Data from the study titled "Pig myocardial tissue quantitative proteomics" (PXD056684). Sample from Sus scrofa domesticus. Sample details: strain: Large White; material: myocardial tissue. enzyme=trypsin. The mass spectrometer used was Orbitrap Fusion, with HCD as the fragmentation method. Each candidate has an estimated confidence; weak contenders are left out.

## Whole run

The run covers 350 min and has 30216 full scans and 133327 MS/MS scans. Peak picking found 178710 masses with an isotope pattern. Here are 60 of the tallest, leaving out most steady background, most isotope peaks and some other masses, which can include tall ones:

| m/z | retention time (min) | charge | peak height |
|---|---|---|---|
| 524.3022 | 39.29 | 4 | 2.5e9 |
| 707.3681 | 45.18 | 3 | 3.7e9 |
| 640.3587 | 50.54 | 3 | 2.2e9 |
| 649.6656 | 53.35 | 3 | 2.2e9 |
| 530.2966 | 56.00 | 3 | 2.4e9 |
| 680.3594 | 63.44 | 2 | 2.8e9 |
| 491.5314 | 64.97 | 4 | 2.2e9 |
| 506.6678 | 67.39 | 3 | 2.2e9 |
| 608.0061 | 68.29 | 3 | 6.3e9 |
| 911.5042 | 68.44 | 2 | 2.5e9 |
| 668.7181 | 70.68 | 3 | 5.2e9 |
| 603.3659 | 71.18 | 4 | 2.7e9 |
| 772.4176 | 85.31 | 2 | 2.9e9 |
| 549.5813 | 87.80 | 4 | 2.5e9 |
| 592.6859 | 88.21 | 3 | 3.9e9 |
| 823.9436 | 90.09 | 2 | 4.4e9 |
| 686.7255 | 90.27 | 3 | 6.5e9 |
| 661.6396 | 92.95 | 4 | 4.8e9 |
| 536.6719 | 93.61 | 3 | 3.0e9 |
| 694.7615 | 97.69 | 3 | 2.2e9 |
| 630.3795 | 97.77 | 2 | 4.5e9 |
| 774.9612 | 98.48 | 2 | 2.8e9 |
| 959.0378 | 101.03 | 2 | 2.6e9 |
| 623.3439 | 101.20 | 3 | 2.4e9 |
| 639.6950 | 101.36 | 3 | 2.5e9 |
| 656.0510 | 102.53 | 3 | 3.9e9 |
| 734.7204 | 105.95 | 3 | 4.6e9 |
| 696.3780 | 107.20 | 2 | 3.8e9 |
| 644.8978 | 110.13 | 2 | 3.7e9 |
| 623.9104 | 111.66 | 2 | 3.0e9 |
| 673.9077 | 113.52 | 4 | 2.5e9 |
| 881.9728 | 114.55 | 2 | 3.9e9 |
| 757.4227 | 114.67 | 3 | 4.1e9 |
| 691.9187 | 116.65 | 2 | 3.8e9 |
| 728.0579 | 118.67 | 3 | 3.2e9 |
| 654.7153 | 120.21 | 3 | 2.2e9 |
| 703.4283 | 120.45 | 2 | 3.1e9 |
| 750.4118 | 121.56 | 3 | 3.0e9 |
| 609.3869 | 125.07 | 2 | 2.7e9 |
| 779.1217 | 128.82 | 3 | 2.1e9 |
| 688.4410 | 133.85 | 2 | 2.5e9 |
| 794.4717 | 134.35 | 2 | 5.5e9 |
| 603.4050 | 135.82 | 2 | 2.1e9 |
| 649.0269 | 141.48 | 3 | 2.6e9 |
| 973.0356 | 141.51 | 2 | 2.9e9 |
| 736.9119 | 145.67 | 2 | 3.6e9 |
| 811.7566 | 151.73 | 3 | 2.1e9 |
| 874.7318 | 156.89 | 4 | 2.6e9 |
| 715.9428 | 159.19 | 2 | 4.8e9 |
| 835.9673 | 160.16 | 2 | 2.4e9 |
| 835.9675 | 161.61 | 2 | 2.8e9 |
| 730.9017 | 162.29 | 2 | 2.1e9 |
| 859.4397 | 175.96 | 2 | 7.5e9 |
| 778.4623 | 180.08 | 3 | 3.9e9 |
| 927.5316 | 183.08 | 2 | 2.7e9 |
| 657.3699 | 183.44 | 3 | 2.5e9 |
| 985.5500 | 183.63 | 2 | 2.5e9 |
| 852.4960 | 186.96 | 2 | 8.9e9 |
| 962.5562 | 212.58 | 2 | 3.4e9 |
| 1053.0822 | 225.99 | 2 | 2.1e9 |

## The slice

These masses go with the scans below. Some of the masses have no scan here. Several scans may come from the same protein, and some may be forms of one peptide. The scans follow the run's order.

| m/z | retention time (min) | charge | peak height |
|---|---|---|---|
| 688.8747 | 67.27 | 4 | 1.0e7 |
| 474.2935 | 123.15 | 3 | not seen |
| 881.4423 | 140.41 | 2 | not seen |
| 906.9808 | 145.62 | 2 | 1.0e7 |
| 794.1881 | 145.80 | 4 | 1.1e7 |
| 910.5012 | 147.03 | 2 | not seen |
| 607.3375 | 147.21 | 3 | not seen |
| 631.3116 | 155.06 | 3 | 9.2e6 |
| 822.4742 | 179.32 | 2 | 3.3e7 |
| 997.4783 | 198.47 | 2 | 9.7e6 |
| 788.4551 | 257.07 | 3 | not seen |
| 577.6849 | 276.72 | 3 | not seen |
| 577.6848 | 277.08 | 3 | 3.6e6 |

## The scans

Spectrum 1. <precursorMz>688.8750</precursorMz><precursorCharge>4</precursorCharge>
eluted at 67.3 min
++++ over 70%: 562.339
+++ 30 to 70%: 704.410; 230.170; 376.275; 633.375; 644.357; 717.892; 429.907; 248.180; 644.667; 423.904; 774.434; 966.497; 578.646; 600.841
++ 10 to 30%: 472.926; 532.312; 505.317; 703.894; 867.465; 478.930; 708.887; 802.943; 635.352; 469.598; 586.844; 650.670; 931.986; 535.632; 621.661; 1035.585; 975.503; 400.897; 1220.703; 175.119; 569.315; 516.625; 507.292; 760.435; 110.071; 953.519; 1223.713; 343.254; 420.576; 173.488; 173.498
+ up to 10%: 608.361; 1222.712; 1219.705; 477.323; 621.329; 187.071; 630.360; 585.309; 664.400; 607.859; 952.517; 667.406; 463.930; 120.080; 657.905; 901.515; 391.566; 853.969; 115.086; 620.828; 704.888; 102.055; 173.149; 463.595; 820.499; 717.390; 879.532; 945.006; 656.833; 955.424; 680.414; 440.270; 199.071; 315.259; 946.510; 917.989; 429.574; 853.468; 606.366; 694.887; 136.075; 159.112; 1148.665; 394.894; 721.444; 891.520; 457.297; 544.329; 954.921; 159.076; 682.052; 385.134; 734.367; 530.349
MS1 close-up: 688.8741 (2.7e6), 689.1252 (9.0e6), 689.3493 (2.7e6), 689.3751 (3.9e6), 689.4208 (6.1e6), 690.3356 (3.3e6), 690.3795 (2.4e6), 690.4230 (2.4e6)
Proposed sequence: [+229.1629]-EK[+229.1629]YPSHSFIGEESVAAGEK[+229.1629] (99%)
Source protein: Inositol monophosphatase 1 (IMPA1, O77591)
What each peak is:
562.34: y3
704.41: y5
230.17: tag ion
376.28: y1
633.38: y4
644.36: b7^2
717.89: b8^2
429.91: b7^3
774.43: b9^2
966.50: b13-18^2
578.65: b11^3
600.84: b6^2
532.31: b5^2
505.32: y2
867.47: b11^2
478.93: b8^3
708.89: b8-18^2
802.94: b10^2
635.35: b7-18^2
650.67: b13^3
931.99: b12^2
535.63: b10^3
621.66: b12^3
975.50: b13^2
400.90: b6^3
516.63: b9^3
110.07: immonium H
187.07: internal GE
120.08: immonium F
102.06: immonium E
879.53: b3
440.27: b3^2
136.08: immonium Y
544.33: y3-18
159.08: internal GE-28

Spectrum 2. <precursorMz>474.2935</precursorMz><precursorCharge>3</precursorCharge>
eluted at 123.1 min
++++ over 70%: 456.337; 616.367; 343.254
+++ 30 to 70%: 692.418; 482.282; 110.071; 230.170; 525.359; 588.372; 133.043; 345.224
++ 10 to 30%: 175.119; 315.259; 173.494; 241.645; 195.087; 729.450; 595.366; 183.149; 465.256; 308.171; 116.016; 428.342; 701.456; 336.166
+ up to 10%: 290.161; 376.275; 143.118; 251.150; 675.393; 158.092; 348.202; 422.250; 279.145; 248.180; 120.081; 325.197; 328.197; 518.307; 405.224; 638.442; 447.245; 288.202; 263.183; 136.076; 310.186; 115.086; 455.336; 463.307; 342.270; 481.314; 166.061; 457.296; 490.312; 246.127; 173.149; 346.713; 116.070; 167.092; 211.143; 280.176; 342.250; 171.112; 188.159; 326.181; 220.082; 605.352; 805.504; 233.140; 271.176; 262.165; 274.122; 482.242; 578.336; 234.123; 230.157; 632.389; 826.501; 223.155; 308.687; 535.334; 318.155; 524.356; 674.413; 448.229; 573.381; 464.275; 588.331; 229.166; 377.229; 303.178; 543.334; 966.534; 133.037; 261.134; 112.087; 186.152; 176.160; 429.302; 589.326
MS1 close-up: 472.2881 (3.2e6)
Proposed sequence: [+229.1629]-LLC[+57.0215]IPIHGIR (99%)
Source protein: Inositol monophosphatase 1 (IMPA1, O77591)
What each peak is:
456.34: b2
616.37: b3
343.25: b1
692.42: y6
482.28: y4
110.07: immonium H
230.17: tag ion
588.37: a3
133.04: immonium C(cam)
345.22: y3
175.12: y1
315.26: a1
241.65: y4^2
195.09: internal HG
729.45: b4
595.37: y5
183.15: internal IP-28
465.26: y4-17
308.17: internal IHG
428.34: a2
701.46: a4
143.12: internal GI-28
251.15: internal IH
675.39: y6-17
158.09: y1-17
348.20: internal PIH
328.20: y3-17
518.31: internal PIHGI
405.22: internal PIHG
288.20: y2
246.13: internal LC[+57.0215]-28
346.71: y6^2
167.09: internal HG-28
211.14: internal IP
171.11: internal GI
805.50: y7
271.18: y2-17
274.12: internal LC[+57.0215]
578.34: y5-17
826.50: b5
223.16: internal IH-28
464.28: y4-18
112.09: immonium R-17

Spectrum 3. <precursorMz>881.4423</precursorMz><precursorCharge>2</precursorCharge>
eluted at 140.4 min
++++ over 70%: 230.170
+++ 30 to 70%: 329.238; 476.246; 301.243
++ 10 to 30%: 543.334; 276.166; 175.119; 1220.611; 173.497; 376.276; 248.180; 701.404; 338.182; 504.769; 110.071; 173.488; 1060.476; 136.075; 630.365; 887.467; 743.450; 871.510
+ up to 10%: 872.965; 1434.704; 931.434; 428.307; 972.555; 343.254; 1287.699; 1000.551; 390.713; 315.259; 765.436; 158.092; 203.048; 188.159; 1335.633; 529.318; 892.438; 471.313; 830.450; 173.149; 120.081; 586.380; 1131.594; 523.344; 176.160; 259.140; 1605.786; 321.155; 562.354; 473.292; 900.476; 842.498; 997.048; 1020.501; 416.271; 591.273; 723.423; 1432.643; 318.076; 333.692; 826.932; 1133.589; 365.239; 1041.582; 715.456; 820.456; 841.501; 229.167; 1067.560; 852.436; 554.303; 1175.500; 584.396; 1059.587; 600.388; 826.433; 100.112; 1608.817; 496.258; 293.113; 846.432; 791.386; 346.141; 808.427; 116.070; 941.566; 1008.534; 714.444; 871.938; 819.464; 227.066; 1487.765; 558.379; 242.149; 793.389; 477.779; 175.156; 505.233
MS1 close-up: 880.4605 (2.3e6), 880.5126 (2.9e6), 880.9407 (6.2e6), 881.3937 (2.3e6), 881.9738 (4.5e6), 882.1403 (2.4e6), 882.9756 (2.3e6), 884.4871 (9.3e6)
Proposed sequence: no confident match
Several fragments fit a peptide of similar m/z: [+229.1629]-VVDSLQTSLDAETR, 2+, precursor 881.97. Ions: y1 175.12, y2 276.17, b2 428.31, y4 476.25, b3 543.33, y5 591.27, b4 630.37, b5 743.45, y7 791.39, b6 871.51, y8 892.44, b7 972.56, y9 1020.50, b8 1059.59, y11 1220.61, b10 1287.70, y12 1335.63, y13 1434.70

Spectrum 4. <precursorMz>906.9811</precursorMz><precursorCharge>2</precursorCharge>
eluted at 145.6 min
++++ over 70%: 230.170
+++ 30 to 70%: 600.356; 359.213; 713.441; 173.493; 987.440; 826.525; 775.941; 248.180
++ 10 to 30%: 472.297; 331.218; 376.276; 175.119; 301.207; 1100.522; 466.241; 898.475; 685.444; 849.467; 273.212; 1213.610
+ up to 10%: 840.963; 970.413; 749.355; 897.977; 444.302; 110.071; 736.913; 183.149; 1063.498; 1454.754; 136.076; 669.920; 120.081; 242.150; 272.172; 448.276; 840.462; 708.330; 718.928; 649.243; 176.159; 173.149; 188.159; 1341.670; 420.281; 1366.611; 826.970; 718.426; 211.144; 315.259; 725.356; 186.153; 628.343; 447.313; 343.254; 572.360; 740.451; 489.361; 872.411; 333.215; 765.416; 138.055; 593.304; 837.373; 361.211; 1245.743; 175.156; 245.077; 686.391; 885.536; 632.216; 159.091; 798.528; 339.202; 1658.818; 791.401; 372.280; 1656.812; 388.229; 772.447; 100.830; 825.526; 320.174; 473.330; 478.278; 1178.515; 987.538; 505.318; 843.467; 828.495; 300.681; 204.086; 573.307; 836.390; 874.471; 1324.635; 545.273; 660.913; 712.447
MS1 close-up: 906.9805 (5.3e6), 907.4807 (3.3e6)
Proposed sequence: [+229.1629]-EIQIIPLQRDDED (99%)
Source protein: Inositol monophosphatase 1 (IMPA1, O77591)
What each peak is:
230.17: tag ion
600.36: b3
359.21: b1
713.44: b4
987.44: y8
826.53: b5
775.94: b11^2
472.30: b2
331.22: a1
1100.52: y9
898.48: p-17^2
685.44: a4
1213.61: y10
840.96: b12^2 iso1
970.41: y8-17
897.98: p-18^2
444.30: a2
183.15: internal IP-28
1454.75: y12
242.15: internal IQ
840.46: b12^2
718.93: b10^2 iso1
649.24: y5
1341.67: y11
718.43: b10^2
211.14: internal IP
725.36: internal PLQRDD
572.36: a3
245.08: y2-18
632.22: y5-17
798.53: a5
339.20: internal PLQ
1324.64: y11-17
660.91: b9^2

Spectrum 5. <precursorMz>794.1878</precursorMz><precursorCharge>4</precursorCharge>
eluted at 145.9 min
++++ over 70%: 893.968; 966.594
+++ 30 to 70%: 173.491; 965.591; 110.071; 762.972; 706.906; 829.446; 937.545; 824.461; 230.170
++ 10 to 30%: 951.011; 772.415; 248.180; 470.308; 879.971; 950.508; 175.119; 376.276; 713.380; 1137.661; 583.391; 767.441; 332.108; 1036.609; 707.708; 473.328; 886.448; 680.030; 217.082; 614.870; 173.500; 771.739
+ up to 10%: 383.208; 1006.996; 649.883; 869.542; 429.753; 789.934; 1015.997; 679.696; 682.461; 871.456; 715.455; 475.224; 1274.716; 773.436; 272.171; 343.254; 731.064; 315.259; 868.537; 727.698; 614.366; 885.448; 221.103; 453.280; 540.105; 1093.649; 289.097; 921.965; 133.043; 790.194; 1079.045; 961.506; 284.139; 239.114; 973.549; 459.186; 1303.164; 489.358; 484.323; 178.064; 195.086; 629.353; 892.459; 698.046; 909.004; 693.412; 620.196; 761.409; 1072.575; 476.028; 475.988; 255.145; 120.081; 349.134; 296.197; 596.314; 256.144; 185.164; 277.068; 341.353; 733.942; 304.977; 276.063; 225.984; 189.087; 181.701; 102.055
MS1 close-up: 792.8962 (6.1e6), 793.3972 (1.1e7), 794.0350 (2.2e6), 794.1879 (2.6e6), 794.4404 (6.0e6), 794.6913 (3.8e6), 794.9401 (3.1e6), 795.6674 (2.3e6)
Proposed sequence: [+229.1629]-LGTIRPSSSVANMNEIHTVLGPGEVLPR (99%)
Source protein: Tubulointerstitial nephritis antigen-like isoform 1 (A0A480Z722)
What each peak is:
893.97: b15^2
110.07: immonium H
706.91: b12^2
829.45: b14^2
937.55: y9
824.46: y8
230.17: tag ion
951.01: b16^2 iso1
950.51: b16^2
175.12: y1
713.38: b18^3
1137.66: y11
767.44: y7
1036.61: y10
473.33: a3
680.03: b17^3 iso1
649.88: b11^2
789.93: p-17^4
679.70: b17^3
1274.72: y12
272.17: y2
343.25: b1
315.26: a1
614.37: b10^2
885.45: b15-17^2
484.32: y4
629.35: y12-17^2
255.15: y2-17
102.06: immonium E

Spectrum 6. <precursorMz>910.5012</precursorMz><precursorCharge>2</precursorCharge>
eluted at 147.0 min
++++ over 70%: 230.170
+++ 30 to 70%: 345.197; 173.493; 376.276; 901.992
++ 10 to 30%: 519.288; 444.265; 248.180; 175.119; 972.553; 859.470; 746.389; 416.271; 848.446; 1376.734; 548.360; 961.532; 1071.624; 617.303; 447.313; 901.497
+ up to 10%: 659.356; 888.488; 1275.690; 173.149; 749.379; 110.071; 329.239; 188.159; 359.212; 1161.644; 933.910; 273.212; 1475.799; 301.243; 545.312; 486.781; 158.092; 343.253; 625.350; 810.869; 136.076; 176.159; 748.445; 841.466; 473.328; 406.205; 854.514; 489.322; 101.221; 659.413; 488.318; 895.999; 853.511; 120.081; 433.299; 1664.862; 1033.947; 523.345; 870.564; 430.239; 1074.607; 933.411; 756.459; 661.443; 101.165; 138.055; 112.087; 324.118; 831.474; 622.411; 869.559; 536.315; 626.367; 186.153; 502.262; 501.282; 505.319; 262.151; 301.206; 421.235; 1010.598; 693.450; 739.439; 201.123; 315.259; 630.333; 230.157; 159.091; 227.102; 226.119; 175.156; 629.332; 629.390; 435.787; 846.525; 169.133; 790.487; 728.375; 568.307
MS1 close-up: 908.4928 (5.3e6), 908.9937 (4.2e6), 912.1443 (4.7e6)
Proposed sequence: [+229.1629]-DVTNSLLVTELGSSR (99%)
Source protein: Inositol monophosphatase 1 (IMPA1, O77591)
What each peak is:
230.17: tag ion
345.20: b1
901.99: p-17^2
519.29: y5
444.27: b2
175.12: y1
972.55: b7
859.47: b6
746.39: b5
416.27: a2
848.45: y8
1376.73: y13
961.53: y9
1071.62: b8
901.50: p-18^2
659.36: b4
1275.69: y12
749.38: y7
1161.64: y11
1475.80: y14
545.31: b3
158.09: y1-17
841.47: b6-18
406.21: y4
1074.61: y10
112.09: immonium R-17
831.47: a6
502.26: y5-17
501.28: y5-18
262.15: y2
201.12: internal VT
728.38: b5-18

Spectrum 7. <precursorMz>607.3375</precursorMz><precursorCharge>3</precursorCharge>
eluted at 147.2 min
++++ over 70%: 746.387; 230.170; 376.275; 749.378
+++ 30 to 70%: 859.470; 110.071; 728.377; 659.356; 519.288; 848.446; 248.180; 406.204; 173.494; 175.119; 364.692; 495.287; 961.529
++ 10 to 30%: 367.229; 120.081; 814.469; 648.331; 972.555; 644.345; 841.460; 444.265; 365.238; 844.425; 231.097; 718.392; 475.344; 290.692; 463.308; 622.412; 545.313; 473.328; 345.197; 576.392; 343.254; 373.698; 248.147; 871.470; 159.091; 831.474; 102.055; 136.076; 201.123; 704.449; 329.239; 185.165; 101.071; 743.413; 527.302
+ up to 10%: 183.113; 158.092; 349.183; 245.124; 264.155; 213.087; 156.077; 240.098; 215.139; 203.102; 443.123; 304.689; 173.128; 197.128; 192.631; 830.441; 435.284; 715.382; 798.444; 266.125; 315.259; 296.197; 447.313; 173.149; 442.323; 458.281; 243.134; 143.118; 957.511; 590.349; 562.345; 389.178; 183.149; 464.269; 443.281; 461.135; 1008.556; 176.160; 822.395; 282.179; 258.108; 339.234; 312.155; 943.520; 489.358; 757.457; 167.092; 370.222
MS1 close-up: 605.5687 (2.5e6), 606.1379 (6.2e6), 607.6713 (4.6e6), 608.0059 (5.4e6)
Same neutral mass as scan 6, in a different charge state and at about the same time. Shared peaks include that scan's b6, b7, y1, y4, y5, y7, y8 and y9.
Proposed sequence: [+229.1629]-DVTNSLLVTELGSSR (99%)
Source protein: Inositol monophosphatase 1 (IMPA1, O77591)
What each peak is:
746.39: b5
230.17: tag ion
749.38: y7
859.47: b6
728.38: b5-18
659.36: b4
519.29: y5
848.45: y8
406.20: y4
175.12: y1
961.53: y9
648.33: y6
972.56: b7
841.46: b6-18
444.27: b2
718.39: a5
545.31: b3
345.20: b1
831.47: a6
102.06: immonium E
527.30: b3-18
158.09: y1-17
349.18: y3
245.12: y2-17
830.44: y8-18
389.18: y4-17
943.52: y9-18
Another precursor seems to contribute: [+229.1629]-VEADVAGHGQEVLIR, 3+, precursor 608.01. Ions: b2 458.28, b4 644.35, b5 743.41, y6 757.46, b7 871.47, y9 1008.56

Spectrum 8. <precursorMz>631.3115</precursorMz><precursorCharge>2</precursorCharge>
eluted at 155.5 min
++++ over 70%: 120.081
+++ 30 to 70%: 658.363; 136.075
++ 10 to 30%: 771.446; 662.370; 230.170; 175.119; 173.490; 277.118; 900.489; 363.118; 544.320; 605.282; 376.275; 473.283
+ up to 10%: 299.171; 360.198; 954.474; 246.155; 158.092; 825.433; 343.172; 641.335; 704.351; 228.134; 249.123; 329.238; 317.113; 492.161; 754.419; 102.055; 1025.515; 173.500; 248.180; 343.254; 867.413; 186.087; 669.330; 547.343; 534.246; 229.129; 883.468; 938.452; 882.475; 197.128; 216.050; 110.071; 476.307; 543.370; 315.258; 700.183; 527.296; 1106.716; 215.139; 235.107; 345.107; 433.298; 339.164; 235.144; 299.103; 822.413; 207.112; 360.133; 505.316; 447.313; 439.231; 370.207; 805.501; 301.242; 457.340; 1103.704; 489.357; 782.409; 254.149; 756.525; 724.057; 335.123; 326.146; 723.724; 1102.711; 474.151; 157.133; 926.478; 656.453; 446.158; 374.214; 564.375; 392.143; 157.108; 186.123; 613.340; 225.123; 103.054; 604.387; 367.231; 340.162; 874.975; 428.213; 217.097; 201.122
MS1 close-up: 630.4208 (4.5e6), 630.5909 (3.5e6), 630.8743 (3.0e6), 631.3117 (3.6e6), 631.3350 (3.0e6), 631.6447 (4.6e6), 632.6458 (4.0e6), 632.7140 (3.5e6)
Proposed sequence: none found

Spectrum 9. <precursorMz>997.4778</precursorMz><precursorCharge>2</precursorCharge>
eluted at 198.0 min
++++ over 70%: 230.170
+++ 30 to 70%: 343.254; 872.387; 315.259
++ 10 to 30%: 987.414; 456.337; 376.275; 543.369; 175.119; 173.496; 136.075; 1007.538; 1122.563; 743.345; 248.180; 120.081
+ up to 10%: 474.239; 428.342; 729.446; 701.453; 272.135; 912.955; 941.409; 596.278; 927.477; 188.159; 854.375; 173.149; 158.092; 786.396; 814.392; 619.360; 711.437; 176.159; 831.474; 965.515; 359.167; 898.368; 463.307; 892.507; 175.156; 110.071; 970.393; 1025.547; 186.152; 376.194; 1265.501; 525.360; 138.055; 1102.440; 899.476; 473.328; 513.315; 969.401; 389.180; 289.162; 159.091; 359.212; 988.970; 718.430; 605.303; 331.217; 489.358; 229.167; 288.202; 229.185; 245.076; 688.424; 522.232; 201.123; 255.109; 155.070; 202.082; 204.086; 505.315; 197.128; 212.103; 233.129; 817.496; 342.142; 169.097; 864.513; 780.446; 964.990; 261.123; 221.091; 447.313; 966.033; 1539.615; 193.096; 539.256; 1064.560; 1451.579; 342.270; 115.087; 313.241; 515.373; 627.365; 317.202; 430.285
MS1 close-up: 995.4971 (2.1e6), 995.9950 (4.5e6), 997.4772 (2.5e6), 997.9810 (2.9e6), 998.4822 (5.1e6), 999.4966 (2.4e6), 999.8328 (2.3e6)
Proposed sequence: unassigned

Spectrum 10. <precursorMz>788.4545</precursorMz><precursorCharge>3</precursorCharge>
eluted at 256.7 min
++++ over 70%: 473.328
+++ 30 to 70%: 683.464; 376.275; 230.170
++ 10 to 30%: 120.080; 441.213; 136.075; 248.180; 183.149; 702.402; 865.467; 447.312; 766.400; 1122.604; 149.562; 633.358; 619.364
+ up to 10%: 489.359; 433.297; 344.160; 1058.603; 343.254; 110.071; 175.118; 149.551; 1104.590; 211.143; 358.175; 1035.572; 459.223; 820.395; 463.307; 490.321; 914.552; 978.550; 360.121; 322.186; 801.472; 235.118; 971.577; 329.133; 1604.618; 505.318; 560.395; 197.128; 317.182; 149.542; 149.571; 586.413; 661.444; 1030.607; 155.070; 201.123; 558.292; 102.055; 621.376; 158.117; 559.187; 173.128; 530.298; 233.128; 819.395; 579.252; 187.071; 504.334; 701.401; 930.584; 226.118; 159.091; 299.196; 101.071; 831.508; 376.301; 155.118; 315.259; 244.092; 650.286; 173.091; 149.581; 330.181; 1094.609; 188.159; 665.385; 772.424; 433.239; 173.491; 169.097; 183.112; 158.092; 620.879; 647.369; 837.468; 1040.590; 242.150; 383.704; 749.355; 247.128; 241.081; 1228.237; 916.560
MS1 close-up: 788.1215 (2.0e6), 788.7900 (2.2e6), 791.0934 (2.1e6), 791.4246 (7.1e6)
Proposed sequence: not identified
Several fragments fit a peptide of similar m/z: [+229.1629]-LFEM[+15.9949]VLGSPPYTVPLPK[+229.1629], 3+, precursor 788.12. Ions: y1 376.28, y2 473.33, b2 490.32, y3 586.41, b3 619.36, y4 683.46, b4 766.40, b5 865.47, b6 978.55, b7 1035.57, b8 1122.60

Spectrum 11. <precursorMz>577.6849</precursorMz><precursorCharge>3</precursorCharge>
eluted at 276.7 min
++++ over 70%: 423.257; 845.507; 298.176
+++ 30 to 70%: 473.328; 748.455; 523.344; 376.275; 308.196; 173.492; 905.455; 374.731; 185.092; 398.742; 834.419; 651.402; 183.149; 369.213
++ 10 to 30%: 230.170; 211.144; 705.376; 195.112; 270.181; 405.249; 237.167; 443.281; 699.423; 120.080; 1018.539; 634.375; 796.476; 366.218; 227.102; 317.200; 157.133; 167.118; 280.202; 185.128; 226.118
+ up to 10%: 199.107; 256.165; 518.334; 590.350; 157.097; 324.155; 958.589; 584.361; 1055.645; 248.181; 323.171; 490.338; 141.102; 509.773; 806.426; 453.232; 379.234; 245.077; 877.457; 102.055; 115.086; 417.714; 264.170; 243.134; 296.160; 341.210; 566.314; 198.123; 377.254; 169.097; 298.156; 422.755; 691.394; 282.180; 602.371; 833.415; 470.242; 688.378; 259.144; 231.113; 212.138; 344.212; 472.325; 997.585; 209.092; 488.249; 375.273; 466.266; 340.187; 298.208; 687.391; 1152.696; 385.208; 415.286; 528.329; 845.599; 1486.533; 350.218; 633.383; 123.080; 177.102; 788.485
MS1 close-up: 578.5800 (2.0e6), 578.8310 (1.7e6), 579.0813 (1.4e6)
Proposed sequence: [+42.0106]-AALAPLPPLPPQFK[+229.1629] (99%)
Source protein: Vesicle trafficking 1 (VTA1, A0A8D0P8C3)
What each peak is:
423.26: y5^2
845.51: y5
298.18: b3
748.46: y4
523.34: y2
376.28: y1
308.20: internal PLP
374.73: y4^2
185.09: b2
651.40: y3
183.15: internal PL-28
369.21: b4
230.17: tag ion
211.14: internal PL
195.11: internal PP
270.18: a3
405.25: internal PLPP
120.08: immonium F
634.38: y3-17
366.22: y4-17^2
157.13: internal AL-28
167.12: internal PP-28
185.13: internal AL
226.12: internal PQ
256.17: internal ALA
518.33: internal PLPPL
157.10: a2
958.59: y6
1055.65: y7
323.17: internal PPQ
141.10: internal AP-28
379.23: internal APLP
198.12: internal PQ-28
169.10: internal AP
282.18: internal LAP
470.24: internal PPQF
466.27: b5
1152.70: y8
528.33: y7^2
Another precursor seems to contribute: [+229.1629]-NVFDEAILAALEPPEPK[+229.1629], 4+, precursor 578.58. Ions: b2 443.28, y2 473.33, b3 590.35, y3 602.37, y4 699.42, b4 705.38, y5 796.48, b5 834.42, b6 905.46, b7 1018.54

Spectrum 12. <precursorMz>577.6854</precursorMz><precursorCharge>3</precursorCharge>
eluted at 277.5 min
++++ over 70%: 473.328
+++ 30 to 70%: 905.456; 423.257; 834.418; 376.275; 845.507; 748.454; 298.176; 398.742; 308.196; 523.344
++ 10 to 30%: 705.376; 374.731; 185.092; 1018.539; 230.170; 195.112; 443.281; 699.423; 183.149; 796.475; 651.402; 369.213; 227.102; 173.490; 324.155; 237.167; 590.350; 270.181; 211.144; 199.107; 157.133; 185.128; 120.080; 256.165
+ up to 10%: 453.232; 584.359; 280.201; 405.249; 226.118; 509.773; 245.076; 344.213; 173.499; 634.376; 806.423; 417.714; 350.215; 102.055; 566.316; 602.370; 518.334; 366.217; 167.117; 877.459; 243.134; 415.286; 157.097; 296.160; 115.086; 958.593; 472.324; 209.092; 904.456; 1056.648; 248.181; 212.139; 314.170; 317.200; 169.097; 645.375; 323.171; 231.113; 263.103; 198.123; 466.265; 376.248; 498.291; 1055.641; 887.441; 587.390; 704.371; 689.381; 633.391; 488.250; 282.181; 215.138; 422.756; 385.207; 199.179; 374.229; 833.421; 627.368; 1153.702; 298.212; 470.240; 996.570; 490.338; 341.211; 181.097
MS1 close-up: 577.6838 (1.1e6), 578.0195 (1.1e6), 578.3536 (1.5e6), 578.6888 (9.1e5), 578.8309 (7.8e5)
Same precursor as scan 11. Recurring here: that scan's y2, y3, y4, y4^2, y5, y5^2, y6 and y7.
Proposed sequence: [+42.0106]-AALAPLPPLPPQFK[+229.1629] (99%)
Source protein: Vesicle trafficking 1 (VTA1, A0A8D0P8C3)
What each peak is:
423.26: y5^2
376.28: y1
845.51: y5
748.45: y4
298.18: b3
308.20: internal PLP
523.34: y2
374.73: y4^2
185.09: b2
230.17: tag ion
651.40: y3
369.21: b4
270.18: a3
120.08: immonium F
256.17: internal ALA
405.25: internal PLPP
634.38: y3-17
518.33: internal PLPPL
366.22: y4-17^2
157.10: a2
958.59: y6
323.17: internal PPQ
466.27: b5
1055.64: y7
633.39: y9^2
282.18: internal LAP
470.24: internal PPQF
Another precursor seems to contribute: [+229.1629]-NVFDEAILAALEPPEPK[+229.1629], 4+, precursor 578.58. Ions: b2 443.28, y2 473.33, b3 590.35, y3 602.37, y4 699.42, b4 705.38, y5 796.48, b5 834.42, b6 905.46, b7 1018.54

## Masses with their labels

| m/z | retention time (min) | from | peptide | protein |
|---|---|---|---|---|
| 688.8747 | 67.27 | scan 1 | [+229.1629]-EK[+229.1629]YPSHSFIGEESVAAGEK[+229.1629] | IMPA1 |
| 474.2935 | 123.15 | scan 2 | [+229.1629]-LLC[+57.0215]IPIHGIR | IMPA1 |
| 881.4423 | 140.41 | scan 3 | unknown | - |
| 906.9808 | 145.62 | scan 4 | [+229.1629]-EIQIIPLQRDDED | IMPA1 |
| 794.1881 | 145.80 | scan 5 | [+229.1629]-LGTIRPSSSVANMNEIHTVLGPGEVLPR | Tubulointerstitial nephritis antigen-like isoform 1 (A0A480Z722) |
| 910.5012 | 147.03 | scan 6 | [+229.1629]-DVTNSLLVTELGSSR | IMPA1 |
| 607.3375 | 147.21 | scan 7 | [+229.1629]-DVTNSLLVTELGSSR | IMPA1 |
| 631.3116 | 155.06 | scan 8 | unknown | - |
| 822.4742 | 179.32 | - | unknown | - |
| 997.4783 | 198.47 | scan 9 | unknown | - |
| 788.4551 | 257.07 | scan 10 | unknown | - |
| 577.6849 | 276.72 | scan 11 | [+42.0106]-AALAPLPPLPPQFK[+229.1629] | VTA1 |
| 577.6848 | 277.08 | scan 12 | [+42.0106]-AALAPLPPLPPQFK[+229.1629] | VTA1 |

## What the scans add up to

- Scans 1, 2, 4, 6 and 7: 4 peptides of Inositol monophosphatase 1 (IMPA1, O77591). These scans cover residues 60-78, 153-167, 182-191 and 265-277 of its 277 residues.